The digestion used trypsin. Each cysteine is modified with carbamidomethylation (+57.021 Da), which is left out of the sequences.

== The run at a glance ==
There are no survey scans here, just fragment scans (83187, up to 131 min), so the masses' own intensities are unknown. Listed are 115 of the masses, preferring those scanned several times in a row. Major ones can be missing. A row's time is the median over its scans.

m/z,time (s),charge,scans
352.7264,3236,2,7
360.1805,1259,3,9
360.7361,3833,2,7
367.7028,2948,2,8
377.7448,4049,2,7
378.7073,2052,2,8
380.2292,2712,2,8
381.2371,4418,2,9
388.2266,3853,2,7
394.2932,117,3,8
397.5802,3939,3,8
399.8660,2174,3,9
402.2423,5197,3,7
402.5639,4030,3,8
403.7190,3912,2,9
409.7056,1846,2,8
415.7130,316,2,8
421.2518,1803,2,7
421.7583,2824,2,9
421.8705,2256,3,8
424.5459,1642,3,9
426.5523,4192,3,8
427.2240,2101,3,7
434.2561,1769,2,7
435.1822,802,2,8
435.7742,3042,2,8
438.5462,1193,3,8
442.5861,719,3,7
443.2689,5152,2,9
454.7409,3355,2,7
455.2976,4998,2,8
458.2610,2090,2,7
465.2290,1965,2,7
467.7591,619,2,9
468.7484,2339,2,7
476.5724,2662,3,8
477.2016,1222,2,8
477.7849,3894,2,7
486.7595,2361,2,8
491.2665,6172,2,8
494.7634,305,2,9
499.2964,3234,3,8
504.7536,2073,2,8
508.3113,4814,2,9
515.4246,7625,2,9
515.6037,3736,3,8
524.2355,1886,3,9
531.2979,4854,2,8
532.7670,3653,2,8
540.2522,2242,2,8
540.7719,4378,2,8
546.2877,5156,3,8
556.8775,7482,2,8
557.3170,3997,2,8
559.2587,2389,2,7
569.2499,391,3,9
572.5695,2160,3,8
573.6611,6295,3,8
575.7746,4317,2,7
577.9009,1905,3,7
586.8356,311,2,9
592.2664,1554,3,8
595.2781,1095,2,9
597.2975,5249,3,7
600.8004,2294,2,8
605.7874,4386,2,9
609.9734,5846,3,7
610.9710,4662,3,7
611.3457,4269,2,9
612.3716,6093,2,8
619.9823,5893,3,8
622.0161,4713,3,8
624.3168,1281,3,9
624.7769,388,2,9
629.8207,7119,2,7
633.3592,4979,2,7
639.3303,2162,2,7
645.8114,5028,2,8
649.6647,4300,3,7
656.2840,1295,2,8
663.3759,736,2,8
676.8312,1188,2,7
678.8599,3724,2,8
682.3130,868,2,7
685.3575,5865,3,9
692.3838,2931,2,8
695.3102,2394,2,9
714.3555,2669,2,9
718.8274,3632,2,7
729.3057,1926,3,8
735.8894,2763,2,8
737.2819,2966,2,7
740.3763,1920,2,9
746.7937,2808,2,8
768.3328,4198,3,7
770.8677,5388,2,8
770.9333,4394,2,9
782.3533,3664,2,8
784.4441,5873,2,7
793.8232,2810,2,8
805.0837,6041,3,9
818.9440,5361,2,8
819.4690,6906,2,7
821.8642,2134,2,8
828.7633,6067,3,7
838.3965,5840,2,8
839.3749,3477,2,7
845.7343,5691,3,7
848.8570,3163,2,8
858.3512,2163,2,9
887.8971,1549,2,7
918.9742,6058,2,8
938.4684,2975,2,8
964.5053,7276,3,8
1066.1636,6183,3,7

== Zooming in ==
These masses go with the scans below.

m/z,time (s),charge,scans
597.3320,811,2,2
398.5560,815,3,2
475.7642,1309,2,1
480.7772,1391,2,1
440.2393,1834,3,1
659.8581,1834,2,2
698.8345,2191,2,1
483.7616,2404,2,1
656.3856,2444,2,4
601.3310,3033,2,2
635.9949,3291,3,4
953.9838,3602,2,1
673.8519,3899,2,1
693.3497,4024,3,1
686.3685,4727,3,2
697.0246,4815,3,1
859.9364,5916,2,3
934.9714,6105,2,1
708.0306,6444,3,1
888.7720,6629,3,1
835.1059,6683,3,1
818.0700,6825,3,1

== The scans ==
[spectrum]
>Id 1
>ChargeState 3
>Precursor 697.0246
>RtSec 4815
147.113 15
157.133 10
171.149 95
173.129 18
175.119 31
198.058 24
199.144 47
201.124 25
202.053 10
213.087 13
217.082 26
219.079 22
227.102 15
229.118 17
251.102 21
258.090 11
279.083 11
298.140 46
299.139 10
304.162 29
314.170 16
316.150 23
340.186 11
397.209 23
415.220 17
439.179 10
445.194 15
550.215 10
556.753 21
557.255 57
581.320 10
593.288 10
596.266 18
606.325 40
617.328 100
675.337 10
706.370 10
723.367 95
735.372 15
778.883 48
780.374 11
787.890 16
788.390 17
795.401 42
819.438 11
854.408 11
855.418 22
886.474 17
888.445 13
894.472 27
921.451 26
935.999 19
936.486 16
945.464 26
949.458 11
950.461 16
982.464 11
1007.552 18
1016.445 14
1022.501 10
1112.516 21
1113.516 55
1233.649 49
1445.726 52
Assignments: {"175.12": "y1", "304.16": "y2", "596.27": "y4", "795.40": "y6", "894.47": "y7", "1007.55": "y8", "1233.65": "y10", "617.33": "y10^2+", "1445.73": "y12", "723.37": "y12^2+", "787.89": "y13^2+", "945.46": "y16^2+", "199.14": "b2", "314.17": "b3", "415.22": "b4", "855.42": "b8", "778.88": "y13-18^2+", "397.21": "b4-18", "171.15": "a2", "173.13": "int TV-28", "201.12": "int TV", "213.09": "int PD", "217.08": "int DT", "227.10": "int EP", "229.12": "int VE", "298.14": "int VDT-18", "316.15": "int VDT", "340.19": "int PEL", "445.19": "int DTVE", "788.39": "y13^2+ 13C"}
Sequence: VVDTVEPDPELVAKYEER with an M+1 precursor, 99%

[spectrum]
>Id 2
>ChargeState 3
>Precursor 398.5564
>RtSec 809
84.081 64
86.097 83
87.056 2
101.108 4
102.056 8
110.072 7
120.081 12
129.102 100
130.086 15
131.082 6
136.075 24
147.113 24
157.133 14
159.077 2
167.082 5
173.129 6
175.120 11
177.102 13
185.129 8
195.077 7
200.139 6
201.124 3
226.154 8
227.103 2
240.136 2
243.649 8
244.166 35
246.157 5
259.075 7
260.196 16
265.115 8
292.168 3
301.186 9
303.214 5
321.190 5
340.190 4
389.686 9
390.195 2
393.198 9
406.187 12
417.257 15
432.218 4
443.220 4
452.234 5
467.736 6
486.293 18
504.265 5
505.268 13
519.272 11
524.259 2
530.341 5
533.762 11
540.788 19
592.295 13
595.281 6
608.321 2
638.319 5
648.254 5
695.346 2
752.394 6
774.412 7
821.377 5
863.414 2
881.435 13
Assignments: {"147.11": "y1", "260.20": "y2", "486.29": "y4", "243.65": "y4^2+", "752.39": "y6", "881.44": "y7", "505.27": "y8^2+", "540.79": "y9^2+", "185.13": "b2", "467.74": "b8^2+", "129.10": "y1-18", "130.09": "y1-17", "432.22": "y7-18^2+", "157.13": "a2", "84.08": "immonium K-17", "86.10": "immonium L/I", "101.11": "immonium K", "102.06": "immonium E", "110.07": "immonium H"}
Sequence: IAKEEHPELK, 99%

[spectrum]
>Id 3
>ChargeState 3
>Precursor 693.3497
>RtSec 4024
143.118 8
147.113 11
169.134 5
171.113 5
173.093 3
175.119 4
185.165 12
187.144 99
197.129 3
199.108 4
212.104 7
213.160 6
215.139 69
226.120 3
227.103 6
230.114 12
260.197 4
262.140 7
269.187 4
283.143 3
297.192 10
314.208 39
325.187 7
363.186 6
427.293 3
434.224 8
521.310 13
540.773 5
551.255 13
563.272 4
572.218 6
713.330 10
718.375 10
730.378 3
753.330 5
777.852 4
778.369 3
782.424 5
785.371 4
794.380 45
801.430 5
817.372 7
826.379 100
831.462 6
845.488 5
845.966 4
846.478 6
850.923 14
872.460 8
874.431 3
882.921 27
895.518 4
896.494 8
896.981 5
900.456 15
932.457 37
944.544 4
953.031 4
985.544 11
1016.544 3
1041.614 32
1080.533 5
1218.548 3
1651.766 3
Assignments: {"147.11": "y1", "262.14": "y2", "363.19": "y3", "434.22": "y4", "563.27": "y5", "1080.53": "y9", "540.77": "y9^2+", "713.33": "y12^2+", "777.85": "y13^2+", "826.38": "y14^2+", "882.92": "y15^2+", "932.46": "y16^2+", "215.14": "b2", "314.21": "b3", "427.29": "b4", "173.09": "y3-18^2+", "1016.54": "y9-64", "794.38": "y14-64^2+", "817.37": "y14-18^2+", "850.92": "y15-64^2+", "900.46": "y16-64^2+", "197.13": "b2-18", "187.14": "a2", "185.17": "int IV-28", "199.11": "int PE-28", "213.16": "int IV", "227.10": "int PE", "572.22": "int PETED"}
Sequence: TIVLPETEDM(+15.99)RTIEATDK, 50%; TIVLPETEDM(+15.99)RTLEATDK, 50%
Leucine and isoleucine cannot be told apart here.

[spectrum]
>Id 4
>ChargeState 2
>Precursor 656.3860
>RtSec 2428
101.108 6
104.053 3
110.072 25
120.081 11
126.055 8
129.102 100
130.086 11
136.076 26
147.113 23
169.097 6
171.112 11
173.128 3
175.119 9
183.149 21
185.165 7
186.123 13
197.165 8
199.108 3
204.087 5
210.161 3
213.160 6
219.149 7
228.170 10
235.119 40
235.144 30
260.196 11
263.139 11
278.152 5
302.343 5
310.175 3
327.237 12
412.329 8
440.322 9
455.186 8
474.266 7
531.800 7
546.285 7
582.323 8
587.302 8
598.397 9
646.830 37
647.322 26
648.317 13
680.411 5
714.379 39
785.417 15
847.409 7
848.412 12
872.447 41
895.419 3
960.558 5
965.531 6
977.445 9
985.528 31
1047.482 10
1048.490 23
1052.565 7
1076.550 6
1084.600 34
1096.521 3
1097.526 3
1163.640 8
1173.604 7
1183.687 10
Assignments: no ion series assigned
Sequence: unknown

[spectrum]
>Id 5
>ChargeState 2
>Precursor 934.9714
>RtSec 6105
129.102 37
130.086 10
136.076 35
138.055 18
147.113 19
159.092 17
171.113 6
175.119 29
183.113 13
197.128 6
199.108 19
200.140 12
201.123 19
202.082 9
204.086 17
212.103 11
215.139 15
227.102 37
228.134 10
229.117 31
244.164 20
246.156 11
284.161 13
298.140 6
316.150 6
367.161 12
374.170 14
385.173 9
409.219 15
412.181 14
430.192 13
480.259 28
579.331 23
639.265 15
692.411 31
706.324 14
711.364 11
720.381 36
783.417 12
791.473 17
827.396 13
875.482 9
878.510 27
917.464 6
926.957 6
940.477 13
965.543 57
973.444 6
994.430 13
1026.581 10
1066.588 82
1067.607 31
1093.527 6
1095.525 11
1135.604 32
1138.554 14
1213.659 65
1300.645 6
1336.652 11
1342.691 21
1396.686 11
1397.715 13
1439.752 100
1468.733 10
Assignments: {"175.12": "y1", "246.16": "y2", "409.22": "y3", "480.26": "y4", "579.33": "y5", "692.41": "y6", "791.47": "y7", "878.51": "y8", "965.54": "y9", "1066.59": "y10", "1213.66": "y11", "1342.69": "y12", "1439.75": "y13", "720.38": "y13^2+", "229.12": "b2", "316.15": "b3", "430.19": "b4", "298.14": "b3-18", "412.18": "b4-18", "639.27": "b6-17", "201.12": "a2", "171.11": "int VA", "199.11": "int PE-28", "202.08": "int SN", "212.10": "int NP", "227.10": "int PE", "374.17": "int PEF", "136.08": "immonium Y"}
Sequence: LDSNPEFTSSVIVAYAR, 50%; LDSNPEFTSSVLVAYAR, 50%
Leucine and isoleucine cannot be told apart here.

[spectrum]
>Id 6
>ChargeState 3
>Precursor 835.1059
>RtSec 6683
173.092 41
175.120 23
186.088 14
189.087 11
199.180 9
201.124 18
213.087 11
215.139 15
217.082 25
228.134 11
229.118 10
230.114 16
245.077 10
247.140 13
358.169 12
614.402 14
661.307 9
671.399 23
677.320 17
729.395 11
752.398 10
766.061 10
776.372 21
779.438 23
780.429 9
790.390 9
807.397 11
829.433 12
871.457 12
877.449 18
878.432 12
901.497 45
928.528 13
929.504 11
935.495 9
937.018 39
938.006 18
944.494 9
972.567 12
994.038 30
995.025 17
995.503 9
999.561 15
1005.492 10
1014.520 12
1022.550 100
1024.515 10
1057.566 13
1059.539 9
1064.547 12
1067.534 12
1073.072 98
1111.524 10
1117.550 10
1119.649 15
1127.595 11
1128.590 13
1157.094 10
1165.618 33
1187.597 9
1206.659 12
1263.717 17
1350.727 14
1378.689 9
Assignments: {"175.12": "y1", "614.40": "y5", "671.40": "y11^2+", "779.44": "y13^2+", "901.50": "y15^2+", "937.02": "y16^2+", "994.04": "y17^2+", "1022.55": "y18^2+", "1073.07": "y19^2+", "1165.62": "y21^2+", "173.09": "b2", "230.11": "b3", "1128.59": "y20-17^2+", "1157.09": "y21-17^2+", "186.09": "int GQ", "189.09": "int TD-28", "201.12": "int DL-28", "215.14": "int LT", "217.08": "int TD", "228.13": "int NL", "229.12": "int DL"}
Sequence: TAGQTGNAMLTDLETRLDNLVLR with an M+1 precursor, 99%

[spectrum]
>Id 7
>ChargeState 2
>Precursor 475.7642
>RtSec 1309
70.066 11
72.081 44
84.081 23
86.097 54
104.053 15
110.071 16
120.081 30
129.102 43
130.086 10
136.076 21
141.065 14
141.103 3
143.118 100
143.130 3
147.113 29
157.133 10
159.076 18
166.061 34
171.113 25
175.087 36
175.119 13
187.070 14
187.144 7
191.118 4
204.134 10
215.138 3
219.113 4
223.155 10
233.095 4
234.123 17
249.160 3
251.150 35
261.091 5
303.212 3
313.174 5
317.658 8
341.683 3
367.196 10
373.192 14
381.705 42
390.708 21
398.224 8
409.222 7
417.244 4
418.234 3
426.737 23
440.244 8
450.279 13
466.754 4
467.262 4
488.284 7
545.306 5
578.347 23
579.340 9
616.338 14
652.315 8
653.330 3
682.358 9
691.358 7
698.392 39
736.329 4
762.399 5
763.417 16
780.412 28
Assignments: {"147.11": "y1", "303.21": "y2", "450.28": "y3", "578.35": "y4", "780.41": "y5", "390.71": "y5^2+", "440.24": "y6^2+", "171.11": "b2", "373.19": "b3", "129.10": "y1-18", "130.09": "y1-17", "143.12": "a2", "466.75": "p-18^2+", "72.08": "immonium V", "84.08": "immonium K-17", "120.08": "immonium F"}
Sequence: AVW(+15.99)QFRK, 90%

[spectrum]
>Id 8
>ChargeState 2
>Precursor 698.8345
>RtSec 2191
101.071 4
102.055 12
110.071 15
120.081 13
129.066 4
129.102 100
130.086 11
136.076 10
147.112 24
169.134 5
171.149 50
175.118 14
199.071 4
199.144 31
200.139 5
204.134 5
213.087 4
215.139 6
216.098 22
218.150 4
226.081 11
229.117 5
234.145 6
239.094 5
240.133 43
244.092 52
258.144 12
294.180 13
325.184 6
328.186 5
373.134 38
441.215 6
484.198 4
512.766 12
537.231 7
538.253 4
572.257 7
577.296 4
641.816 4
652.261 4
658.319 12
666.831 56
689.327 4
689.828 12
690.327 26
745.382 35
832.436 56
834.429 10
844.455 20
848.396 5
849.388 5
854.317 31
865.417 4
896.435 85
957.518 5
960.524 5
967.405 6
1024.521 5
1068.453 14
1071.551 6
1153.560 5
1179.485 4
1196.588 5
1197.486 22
Assignments: {"147.11": "y1", "294.18": "y2", "441.22": "y3", "572.26": "y4", "896.44": "y7", "1024.52": "y8", "512.77": "y8^2+", "1153.56": "y9", "577.30": "y9^2+", "641.82": "y10^2+", "244.09": "b2", "373.13": "b3", "129.10": "y1-18", "130.09": "y1-17", "832.44": "y7-64", "960.52": "y8-64", "226.08": "b2-18", "484.20": "b4-17", "216.10": "a2", "666.83": "p-64^2+", "689.83": "p-18^2+", "690.33": "p-17^2+", "325.18": "int PVQ", "101.07": "immonium Q", "102.06": "immonium E", "120.08": "immonium F"}
Sequence: NEEKPVQMM(+15.99)FK, 90%; NEEKPVQM(+15.99)MFK, 5%
The doubt is over which residue is modified.

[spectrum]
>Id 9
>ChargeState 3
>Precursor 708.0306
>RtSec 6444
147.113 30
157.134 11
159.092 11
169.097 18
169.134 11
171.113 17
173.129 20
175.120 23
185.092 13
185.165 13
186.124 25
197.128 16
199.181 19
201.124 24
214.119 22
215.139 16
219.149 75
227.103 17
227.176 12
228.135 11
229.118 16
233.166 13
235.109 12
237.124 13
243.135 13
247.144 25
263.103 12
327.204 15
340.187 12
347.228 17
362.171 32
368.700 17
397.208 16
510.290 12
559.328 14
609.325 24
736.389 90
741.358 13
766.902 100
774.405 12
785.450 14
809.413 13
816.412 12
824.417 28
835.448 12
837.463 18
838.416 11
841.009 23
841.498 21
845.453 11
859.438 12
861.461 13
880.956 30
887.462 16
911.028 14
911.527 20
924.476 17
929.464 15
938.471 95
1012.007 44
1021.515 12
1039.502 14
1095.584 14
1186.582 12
Assignments: {"147.11": "y1", "347.23": "y3", "609.33": "y5", "766.90": "y13^2+", "824.42": "y14^2+", "880.96": "y15^2+", "938.47": "y16^2+", "1012.01": "y17^2+", "247.14": "b2", "362.17": "b3", "1186.58": "b10", "929.46": "y16-18^2+", "219.15": "a2", "169.13": "int PV-28", "173.13": "int TV-28", "197.13": "int PV", "201.12": "int TV", "229.12": "int DI", "235.11": "int FD-28", "263.10": "int FD"}
Sequence: VFDIDPVRDEVLDFDTVK, 99%

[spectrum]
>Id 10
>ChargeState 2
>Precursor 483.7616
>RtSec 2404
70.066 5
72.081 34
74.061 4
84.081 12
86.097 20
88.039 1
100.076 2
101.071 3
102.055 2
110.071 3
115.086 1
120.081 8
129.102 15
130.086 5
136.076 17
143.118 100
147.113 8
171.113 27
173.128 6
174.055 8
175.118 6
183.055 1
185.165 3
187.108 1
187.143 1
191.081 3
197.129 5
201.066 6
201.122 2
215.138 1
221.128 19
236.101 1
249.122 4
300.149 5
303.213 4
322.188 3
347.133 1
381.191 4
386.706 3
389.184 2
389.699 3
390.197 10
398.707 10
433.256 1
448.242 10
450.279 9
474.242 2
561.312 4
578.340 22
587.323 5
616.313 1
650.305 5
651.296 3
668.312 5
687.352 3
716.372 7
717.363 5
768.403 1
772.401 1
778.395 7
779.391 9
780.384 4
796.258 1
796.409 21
Against scan 7, the neutral mass is about 15.99 Da heavier. Shared peaks include scan 7's b2, y1, y2, y3 and y4. Moved by the same mass, divided by the ion's charge: that scan's b3 to 389.18, y5 to 796.41, y5^2+ to 398.71, y6^2+ to 448.24.
Assignments: {"147.11": "y1", "303.21": "y2", "450.28": "y3", "578.34": "y4", "796.41": "y5", "398.71": "y5^2+", "448.24": "y6^2+", "171.11": "b2", "389.18": "b3", "129.10": "y1-18", "130.09": "y1-17", "433.26": "y3-17", "561.31": "y4-17", "390.20": "y5-17^2+", "143.12": "a2", "347.13": "int W(+31.99)Q", "650.31": "int W(+31.99)QFR", "72.08": "immonium V", "84.08": "immonium K-17", "101.07": "immonium Q", "120.08": "immonium F"}
Sequence: AVW(+31.99)QFRK, 90%

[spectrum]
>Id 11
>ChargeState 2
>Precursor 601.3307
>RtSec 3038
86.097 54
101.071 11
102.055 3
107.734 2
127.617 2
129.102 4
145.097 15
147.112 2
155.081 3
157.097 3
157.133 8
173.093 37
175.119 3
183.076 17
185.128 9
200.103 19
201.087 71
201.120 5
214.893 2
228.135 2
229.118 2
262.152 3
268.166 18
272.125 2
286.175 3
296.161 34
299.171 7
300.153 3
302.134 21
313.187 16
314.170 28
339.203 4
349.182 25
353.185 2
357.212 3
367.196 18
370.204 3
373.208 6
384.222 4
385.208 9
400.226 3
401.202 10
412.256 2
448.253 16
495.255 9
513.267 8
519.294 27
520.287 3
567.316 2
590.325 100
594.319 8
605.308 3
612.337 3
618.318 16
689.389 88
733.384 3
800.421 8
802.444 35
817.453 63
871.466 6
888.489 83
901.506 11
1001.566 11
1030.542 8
Assignments: {"175.12": "y1", "262.15": "y2", "349.18": "y3", "448.25": "y4", "519.29": "y5", "590.33": "y6", "689.39": "y7", "817.45": "y8", "888.49": "y9", "1001.57": "y10", "201.09": "b2", "314.17": "b3", "385.21": "b4", "513.27": "b5", "612.34": "b6", "800.42": "y8-17", "400.23": "y8-18^2+", "871.47": "y9-17", "183.08": "b2-18", "296.16": "b3-18", "367.20": "b4-18", "495.26": "b5-18", "594.32": "b6-18", "102.06": "a1", "173.09": "a2", "286.18": "a3", "357.21": "a4", "157.13": "int AI-28", "185.13": "int AI", "200.10": "int AQ", "228.14": "int QV", "299.17": "int AQV", "313.19": "int IAQ", "384.22": "int AIAQ", "412.26": "int IAQV", "86.10": "immonium L/I", "101.07": "immonium Q"}
Sequence: EAIAQVAAVSSR, 99%
Another precursor seems to contribute: TAEVLAVGEGTR (2+), giving b3 302.13, b4 401.20, y6 618.32, y8 802.44, y9 901.51

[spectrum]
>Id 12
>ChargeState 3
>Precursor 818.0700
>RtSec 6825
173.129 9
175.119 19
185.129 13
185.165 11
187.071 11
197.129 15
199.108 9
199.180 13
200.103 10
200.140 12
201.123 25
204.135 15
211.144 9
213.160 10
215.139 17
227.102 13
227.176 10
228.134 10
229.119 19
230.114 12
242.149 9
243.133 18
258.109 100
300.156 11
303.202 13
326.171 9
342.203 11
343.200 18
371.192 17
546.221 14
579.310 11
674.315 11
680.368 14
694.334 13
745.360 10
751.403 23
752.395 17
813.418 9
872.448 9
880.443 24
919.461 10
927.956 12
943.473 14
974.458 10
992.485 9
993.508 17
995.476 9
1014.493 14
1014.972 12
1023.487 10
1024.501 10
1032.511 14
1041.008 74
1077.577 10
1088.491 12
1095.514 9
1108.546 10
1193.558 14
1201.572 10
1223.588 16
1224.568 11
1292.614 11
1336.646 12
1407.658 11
Assignments: {"204.14": "y2", "303.20": "y3", "579.31": "y5", "680.37": "y6", "751.40": "y7", "880.44": "y8", "993.51": "y9", "1108.55": "y10", "1223.59": "y11", "1336.65": "y12", "927.96": "y17^2+", "992.49": "y18^2+", "1041.01": "y19^2+", "258.11": "b3", "371.19": "b4", "919.46": "y17-17^2+", "1032.51": "y19-17^2+", "230.11": "a3", "343.20": "a4", "185.13": "int AL", "187.07": "int GE", "199.11": "int PE-28", "200.14": "int KA", "201.12": "int LD-28", "211.14": "int LP", "215.14": "int EL-28", "227.10": "int PE", "229.12": "int LD", "243.13": "int EL", "300.16": "int GEL", "546.22": "int PEGFD", "674.32": "int PEGFDK"}
Sequence: AGELPEGFDKALDDLEATFEVGK with an M+1 precursor, 99%

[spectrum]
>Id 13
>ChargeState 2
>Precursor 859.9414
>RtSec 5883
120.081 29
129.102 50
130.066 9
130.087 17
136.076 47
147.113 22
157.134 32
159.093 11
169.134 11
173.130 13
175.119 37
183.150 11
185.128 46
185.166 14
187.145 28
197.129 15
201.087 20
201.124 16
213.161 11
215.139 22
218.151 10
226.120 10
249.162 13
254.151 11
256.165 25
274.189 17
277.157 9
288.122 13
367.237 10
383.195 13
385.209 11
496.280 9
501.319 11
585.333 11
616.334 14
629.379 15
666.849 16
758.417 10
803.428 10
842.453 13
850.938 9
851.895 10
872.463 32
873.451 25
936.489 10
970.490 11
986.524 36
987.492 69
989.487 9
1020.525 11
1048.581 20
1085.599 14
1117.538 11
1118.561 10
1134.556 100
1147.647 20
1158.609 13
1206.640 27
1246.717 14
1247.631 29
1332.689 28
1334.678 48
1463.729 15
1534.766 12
Assignments: {"175.12": "y1", "274.19": "y2", "501.32": "y4", "629.38": "y5", "758.42": "y6", "872.46": "y7", "987.49": "y8", "1134.56": "y9", "1247.63": "y10", "1334.68": "y11", "1463.73": "y12", "1534.77": "y13", "185.13": "b2", "256.17": "b3", "385.21": "b4", "585.33": "b6", "1117.54": "y9-17", "157.13": "a2", "850.94": "p-18^2+", "173.13": "int SL-28", "185.17": "int IV-28", "201.09": "int AE", "201.12": "int SL", "213.16": "int IV", "288.12": "int AES", "120.08": "immonium F"}
Sequence: ALAESLFDNEQNIVR, 99%

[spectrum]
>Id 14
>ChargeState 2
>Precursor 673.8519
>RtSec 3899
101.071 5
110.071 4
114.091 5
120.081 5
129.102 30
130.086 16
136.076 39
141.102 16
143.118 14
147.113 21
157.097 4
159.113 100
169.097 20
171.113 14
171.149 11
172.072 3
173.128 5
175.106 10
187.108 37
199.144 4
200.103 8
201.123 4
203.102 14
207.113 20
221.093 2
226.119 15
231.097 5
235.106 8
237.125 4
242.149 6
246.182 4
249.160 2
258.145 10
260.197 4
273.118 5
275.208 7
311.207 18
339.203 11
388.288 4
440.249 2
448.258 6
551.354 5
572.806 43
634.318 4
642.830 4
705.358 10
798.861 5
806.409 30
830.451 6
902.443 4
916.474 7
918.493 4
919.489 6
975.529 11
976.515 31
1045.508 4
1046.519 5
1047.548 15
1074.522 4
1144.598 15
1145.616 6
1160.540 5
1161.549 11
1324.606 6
Assignments: {"147.11": "y1", "246.18": "y2", "448.26": "y4", "634.32": "y6", "705.36": "y7", "806.41": "y8", "919.49": "y9", "976.52": "y10", "1047.55": "y11", "1144.60": "y12", "572.81": "y12^2+", "203.10": "b2", "129.10": "y1-18", "130.09": "y1-17", "175.11": "a2", "226.12": "int PAG", "242.15": "int AGI", "339.20": "int PAGI", "440.25": "int PAGIT"}
Sequence: TTPAGITAADAMVK, 99%

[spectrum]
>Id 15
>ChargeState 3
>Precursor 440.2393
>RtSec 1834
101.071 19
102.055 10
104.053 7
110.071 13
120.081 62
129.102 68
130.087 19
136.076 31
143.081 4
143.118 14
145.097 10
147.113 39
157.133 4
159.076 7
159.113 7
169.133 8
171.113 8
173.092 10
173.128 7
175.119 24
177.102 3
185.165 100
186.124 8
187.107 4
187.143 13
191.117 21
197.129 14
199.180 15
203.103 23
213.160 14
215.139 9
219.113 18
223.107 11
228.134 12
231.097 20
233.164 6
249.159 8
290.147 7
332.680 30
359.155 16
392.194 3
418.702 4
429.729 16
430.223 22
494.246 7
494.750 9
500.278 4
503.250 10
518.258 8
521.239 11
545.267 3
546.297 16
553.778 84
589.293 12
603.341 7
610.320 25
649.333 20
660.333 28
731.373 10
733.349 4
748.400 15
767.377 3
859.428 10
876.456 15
Assignments: {"147.11": "y1", "392.19": "y3", "521.24": "y4", "649.33": "y5", "748.40": "y6", "876.46": "y7", "503.25": "y8^2+", "553.78": "y9^2+", "610.32": "y10^2+", "213.16": "b2", "129.10": "y1-18", "130.09": "y1-17", "731.37": "y6-17", "859.43": "y7-17", "429.73": "y7-18^2+", "430.22": "y7-17^2+", "494.25": "y8-18^2+", "545.27": "y9-17^2+", "185.17": "a2", "187.14": "int IT-28", "197.13": "int IT-18", "203.10": "int TE-28", "215.14": "int IT", "228.13": "int QV", "231.10": "int TE", "359.16": "int TEQ", "101.07": "immonium Q", "102.06": "immonium E", "104.05": "immonium M", "494.75": "y8-18^2+ 13C"}
Sequence: VITEQVKENMK, 99%

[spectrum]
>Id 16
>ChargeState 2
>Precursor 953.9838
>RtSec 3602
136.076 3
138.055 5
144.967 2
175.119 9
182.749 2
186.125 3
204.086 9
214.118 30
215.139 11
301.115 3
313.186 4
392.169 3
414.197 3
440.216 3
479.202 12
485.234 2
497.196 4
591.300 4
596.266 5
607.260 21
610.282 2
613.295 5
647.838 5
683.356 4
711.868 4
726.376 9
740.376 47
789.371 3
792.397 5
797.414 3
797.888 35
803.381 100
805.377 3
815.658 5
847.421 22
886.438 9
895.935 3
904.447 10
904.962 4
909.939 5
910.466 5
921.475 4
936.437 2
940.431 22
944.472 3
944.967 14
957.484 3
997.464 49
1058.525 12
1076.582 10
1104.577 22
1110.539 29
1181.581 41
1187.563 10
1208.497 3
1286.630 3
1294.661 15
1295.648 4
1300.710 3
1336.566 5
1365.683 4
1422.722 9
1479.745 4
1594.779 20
Assignments: {"175.12": "y1", "392.17": "y3", "479.20": "y4", "607.26": "y6", "803.38": "y8", "940.43": "y9", "997.46": "y10", "1110.54": "y11", "1181.58": "y12", "591.30": "y12^2+", "1294.66": "y13", "647.84": "y13^2+", "683.36": "y14^2+", "1422.72": "y15", "711.87": "y15^2+", "1479.75": "y16", "740.38": "y16^2+", "1594.78": "y17", "797.89": "y17^2+", "847.42": "y18^2+", "904.45": "y19^2+", "214.12": "b2", "313.19": "b3", "485.23": "b5", "613.30": "b7", "726.38": "b8", "797.41": "b9", "1104.58": "b12", "1300.71": "b14", "789.37": "y17-17^2+", "895.94": "y19-17^2+", "596.27": "b7-17", "186.13": "a2", "1076.58": "a12", "944.97": "p-18^2+", "301.12": "int N(+0.98)GGA"}
Sequence: VNVN(+0.98)GGAIALGHPVGASGCR, 99%

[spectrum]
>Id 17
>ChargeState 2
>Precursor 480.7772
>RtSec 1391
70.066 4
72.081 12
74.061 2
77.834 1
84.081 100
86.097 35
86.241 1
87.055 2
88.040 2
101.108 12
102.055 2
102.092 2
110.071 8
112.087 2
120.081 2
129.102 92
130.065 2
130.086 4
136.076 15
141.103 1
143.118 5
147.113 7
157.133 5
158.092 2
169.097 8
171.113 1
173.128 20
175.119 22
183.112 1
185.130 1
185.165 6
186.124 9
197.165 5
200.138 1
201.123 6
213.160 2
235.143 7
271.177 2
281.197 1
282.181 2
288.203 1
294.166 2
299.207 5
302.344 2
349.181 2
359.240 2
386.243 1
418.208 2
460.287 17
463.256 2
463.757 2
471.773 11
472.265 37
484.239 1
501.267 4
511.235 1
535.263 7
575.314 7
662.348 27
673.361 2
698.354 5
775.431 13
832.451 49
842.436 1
Assignments: {"175.12": "y1", "288.20": "y2", "359.24": "y3", "460.29": "y4", "575.31": "y5", "662.35": "y6", "775.43": "y7", "832.45": "y8", "186.12": "b2", "299.21": "b3", "386.24": "b4", "501.27": "b5", "158.09": "y1-17", "271.18": "y2-17", "169.10": "b2-17", "281.20": "b3-18", "282.18": "b3-17", "484.24": "b5-17", "101.11": "a1", "471.77": "p-18^2+", "472.27": "p-17^2+", "143.12": "int GL-28", "157.13": "int AL-28", "171.11": "int GL", "173.13": "int LS-28", "183.11": "int LS-18", "185.13": "int AL", "201.12": "int LS", "74.06": "immonium T", "84.08": "immonium K-17", "86.10": "immonium L/I", "88.04": "immonium D", "112.09": "immonium R-17"}
Sequence: KGLSDTALR, 99%

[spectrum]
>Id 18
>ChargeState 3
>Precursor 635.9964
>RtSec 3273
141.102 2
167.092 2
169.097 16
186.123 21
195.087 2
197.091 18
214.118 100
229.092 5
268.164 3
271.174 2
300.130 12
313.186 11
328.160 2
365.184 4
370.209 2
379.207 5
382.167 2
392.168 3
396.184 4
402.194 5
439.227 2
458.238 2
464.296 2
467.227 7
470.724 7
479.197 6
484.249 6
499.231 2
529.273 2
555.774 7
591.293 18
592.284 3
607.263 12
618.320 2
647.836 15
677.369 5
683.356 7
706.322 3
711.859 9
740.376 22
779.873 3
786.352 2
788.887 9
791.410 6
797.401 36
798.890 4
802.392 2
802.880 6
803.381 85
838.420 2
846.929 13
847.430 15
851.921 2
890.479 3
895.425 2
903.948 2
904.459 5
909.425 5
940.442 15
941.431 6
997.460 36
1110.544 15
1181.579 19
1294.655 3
Against scan 16, this peptide measures about 0.99 Da lighter. The peaks in common include scan 16's y11, y12, y12^2+, y13, y13^2+, y14^2+, y15^2+ and y16^2+. Moved by the same mass, divided by the ion's charge: scan 16's b5 to 484.25, y17^2+ to 797.40, y18^2+ to 846.93, y19^2+ to 903.95.
Assignments: {"392.17": "y3", "479.20": "y4", "607.26": "y6", "706.32": "y7", "803.38": "y8", "402.19": "y8^2+", "940.44": "y9", "470.72": "y9^2+", "997.46": "y10", "499.23": "y10^2+", "1110.54": "y11", "555.77": "y11^2+", "1181.58": "y12", "591.29": "y12^2+", "1294.66": "y13", "647.84": "y13^2+", "683.36": "y14^2+", "711.86": "y15^2+", "740.38": "y16^2+", "797.40": "y17^2+", "846.93": "y18^2+", "903.95": "y19^2+", "214.12": "b2", "313.19": "b3", "484.25": "b5", "786.35": "y8-17", "788.89": "y17-17^2+", "838.42": "y18-17^2+", "197.09": "b2-17", "467.23": "b5-17", "186.12": "a2", "167.09": "int GH-28", "195.09": "int GH", "229.09": "int NGG", "300.13": "int NGGA", "328.16": "int NVN", "379.21": "int ALGH", "847.43": "y18^2+ 13C"}
Sequence: VNVNGGAIALGHPVGASGCR, 99%

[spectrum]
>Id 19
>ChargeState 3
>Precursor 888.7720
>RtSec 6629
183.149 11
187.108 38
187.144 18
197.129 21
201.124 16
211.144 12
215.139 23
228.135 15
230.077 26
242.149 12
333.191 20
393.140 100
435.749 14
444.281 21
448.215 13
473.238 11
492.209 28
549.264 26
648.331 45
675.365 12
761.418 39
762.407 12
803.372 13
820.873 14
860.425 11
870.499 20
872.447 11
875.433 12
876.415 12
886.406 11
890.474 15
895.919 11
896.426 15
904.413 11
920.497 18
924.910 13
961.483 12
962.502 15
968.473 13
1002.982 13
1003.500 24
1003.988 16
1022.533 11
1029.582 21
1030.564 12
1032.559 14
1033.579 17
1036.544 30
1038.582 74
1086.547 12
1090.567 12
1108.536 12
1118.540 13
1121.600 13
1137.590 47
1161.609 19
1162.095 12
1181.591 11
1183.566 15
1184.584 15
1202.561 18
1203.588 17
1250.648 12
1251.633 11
Assignments: {"333.19": "y3", "448.22": "y4", "549.26": "y5", "648.33": "y6", "761.42": "y7", "1036.54": "y9", "1137.59": "y10", "1086.55": "y20^2+", "230.08": "b2", "393.14": "b3", "492.21": "b4", "872.45": "y8-17", "473.24": "int PVFE"}
Sequence: NDYVPVFESSSSTLTFQIVTDSAR with an M+1 precursor, 90%

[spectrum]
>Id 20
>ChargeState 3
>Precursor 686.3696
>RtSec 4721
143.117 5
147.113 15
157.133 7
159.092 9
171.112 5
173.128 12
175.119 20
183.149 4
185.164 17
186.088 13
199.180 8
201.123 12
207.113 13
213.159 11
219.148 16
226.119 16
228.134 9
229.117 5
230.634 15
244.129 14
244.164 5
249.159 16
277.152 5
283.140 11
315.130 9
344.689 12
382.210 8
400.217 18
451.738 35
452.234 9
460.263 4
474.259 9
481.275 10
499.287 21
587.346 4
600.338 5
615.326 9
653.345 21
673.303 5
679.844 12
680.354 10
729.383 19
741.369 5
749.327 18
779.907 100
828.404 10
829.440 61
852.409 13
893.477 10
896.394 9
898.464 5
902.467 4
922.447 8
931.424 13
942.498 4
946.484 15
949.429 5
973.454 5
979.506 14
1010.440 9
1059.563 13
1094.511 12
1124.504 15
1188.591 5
Assignments: {"175.12": "y1", "460.26": "y3", "230.63": "y3^2+", "344.69": "y5^2+", "902.47": "y7", "451.74": "y7^2+", "615.33": "y10^2+", "679.84": "y11^2+", "729.38": "y12^2+", "779.91": "y13^2+", "829.44": "y14^2+", "893.48": "y15^2+", "979.51": "y17^2+", "653.35": "y17^3+", "400.22": "b4", "499.29": "b5", "600.34": "b6", "942.50": "y16-17^2+", "382.21": "b4-18", "481.28": "b5-18", "244.13": "a3", "680.35": "p-18^3+", "173.13": "int VT-28", "185.16": "int VL-28", "201.12": "int VT", "213.16": "int VL", "229.12": "int VE"}
Sequence: VGDKVTVEVLDVDLDRER, 99%

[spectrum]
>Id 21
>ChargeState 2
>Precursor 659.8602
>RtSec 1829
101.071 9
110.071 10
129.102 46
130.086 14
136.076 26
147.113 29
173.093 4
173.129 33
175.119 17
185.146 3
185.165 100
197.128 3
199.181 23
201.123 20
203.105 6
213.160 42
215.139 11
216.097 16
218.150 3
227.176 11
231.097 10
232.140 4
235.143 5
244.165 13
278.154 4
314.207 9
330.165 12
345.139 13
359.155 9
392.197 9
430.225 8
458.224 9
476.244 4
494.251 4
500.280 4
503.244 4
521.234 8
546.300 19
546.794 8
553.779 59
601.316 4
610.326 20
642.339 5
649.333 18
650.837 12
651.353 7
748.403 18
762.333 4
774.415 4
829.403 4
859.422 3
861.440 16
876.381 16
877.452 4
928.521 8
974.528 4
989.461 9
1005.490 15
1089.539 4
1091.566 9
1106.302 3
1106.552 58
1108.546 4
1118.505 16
The same neutral mass as scan 15, at another charge and at about the same time. Recurring here: scan 15's b2, y1, y3, y4, y5, y6, y9^2+ and y10^2+.
Assignments: {"147.11": "y1", "278.15": "y2", "392.20": "y3", "521.23": "y4", "649.33": "y5", "748.40": "y6", "1106.55": "y9", "553.78": "y9^2+", "610.33": "y10^2+", "213.16": "b2", "314.21": "b3", "129.10": "y1-18", "130.09": "y1-17", "430.23": "y7-17^2+", "494.25": "y8-18^2+", "601.32": "y10-18^2+", "185.17": "a2", "197.13": "int IT-18", "215.14": "int IT", "231.10": "int TE", "359.16": "int TEQ", "458.22": "int TEQV", "101.07": "immonium Q"}
Sequence: VITEQVKENMK, 90%

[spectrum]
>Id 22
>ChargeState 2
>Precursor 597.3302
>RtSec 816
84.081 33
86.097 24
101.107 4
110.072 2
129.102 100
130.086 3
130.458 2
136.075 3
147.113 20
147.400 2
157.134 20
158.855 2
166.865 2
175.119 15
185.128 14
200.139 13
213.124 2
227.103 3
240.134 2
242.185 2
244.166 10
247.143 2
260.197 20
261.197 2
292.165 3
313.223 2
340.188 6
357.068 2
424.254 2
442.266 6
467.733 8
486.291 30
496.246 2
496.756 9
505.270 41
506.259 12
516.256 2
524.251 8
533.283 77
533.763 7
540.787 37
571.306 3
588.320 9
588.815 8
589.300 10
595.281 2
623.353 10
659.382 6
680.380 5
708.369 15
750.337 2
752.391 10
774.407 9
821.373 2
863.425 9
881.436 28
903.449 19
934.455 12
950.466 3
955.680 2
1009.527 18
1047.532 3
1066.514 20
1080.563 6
Same neutral mass as scan 2, in a different charge state and at about the same time. The peaks in common include scan 2's b8^2+, y1, y2, y4, y6, y7, y8^2+ and y9^2+.
Assignments: {"147.11": "y1", "260.20": "y2", "486.29": "y4", "623.35": "y5", "752.39": "y6", "881.44": "y7", "1009.53": "y8", "505.27": "y8^2+", "1080.56": "y9", "540.79": "y9^2+", "185.13": "b2", "313.22": "b3", "442.27": "b4", "571.31": "b5", "708.37": "b6", "934.46": "b8", "467.73": "b8^2+", "1047.53": "b9", "129.10": "y1-18", "130.09": "y1-17", "242.19": "y2-18", "863.43": "y7-18", "496.76": "y8-17^2+", "424.25": "b4-18", "157.13": "a2", "588.32": "p-18^2+", "588.82": "p-17^2+", "200.14": "int AK", "227.10": "int PE", "340.19": "int PEL", "84.08": "immonium K-17", "86.10": "immonium L/I", "101.11": "immonium K", "110.07": "immonium H"}
Sequence: IAKEEHPELK, 99%

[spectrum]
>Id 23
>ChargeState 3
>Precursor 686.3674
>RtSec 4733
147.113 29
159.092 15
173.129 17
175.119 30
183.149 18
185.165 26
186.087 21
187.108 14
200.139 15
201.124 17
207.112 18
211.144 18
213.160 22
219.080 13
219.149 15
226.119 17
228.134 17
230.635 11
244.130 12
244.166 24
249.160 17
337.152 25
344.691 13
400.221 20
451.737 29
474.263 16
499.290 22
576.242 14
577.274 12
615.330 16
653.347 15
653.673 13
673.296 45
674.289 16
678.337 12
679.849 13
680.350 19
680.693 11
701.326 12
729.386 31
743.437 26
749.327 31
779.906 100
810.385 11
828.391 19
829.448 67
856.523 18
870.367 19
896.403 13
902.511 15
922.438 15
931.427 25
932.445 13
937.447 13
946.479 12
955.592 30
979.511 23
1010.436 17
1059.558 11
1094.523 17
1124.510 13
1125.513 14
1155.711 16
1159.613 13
The same precursor as scan 20 and at about the same time. Recurring here: that scan's y7^2+, y10^2+, y11^2+, y12^2+, y13^2+, y14^2+, y17^2+ and y17^3+.
Assignments: {"175.12": "y1", "230.64": "y3^2+", "344.69": "y5^2+", "451.74": "y7^2+", "615.33": "y10^2+", "679.85": "y11^2+", "729.39": "y12^2+", "779.91": "y13^2+", "829.45": "y14^2+", "979.51": "y17^2+", "653.35": "y17^3+", "400.22": "b4", "499.29": "b5", "244.13": "a3", "680.69": "p-17^3+", "680.35": "y11^2+ 13C"}
Sequence: VGDKVTVEVLDVDLDRER, 99%

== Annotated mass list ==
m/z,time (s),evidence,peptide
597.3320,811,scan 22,IAKEEHPELK
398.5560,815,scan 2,IAKEEHPELK
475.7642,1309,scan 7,AVW(+15.99)QFRK
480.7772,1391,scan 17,KGLSDTALR
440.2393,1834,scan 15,VITEQVKENMK
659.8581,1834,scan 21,VITEQVKENMK
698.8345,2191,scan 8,NEEKPVQMM(+15.99)FK (site uncertain)
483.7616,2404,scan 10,AVW(+31.99)QFRK
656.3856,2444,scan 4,no label
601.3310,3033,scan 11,EAIAQVAAVSSR
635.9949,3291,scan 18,VNVNGGAIALGHPVGASGCR
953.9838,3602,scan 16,VNVN(+0.98)GGAIALGHPVGASGCR
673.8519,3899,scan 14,TTPAGITAADAMVK
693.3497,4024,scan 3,TIVLPETEDM(+15.99)RTIEATDK (I or L uncertain)
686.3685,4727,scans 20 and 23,VGDKVTVEVLDVDLDRER
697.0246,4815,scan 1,VVDTVEPDPELVAKYEER with an M+1 precursor
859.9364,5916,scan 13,ALAESLFDNEQNIVR
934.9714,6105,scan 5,LDSNPEFTSSVIVAYAR (I or L uncertain)
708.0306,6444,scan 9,VFDIDPVRDEVLDFDTVK
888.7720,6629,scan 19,NDYVPVFESSSSTLTFQIVTDSAR with an M+1 precursor
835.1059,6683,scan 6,TAGQTGNAMLTDLETRLDNLVLR with an M+1 precursor
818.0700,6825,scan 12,AGELPEGFDKALDDLEATFEVGK with an M+1 precursor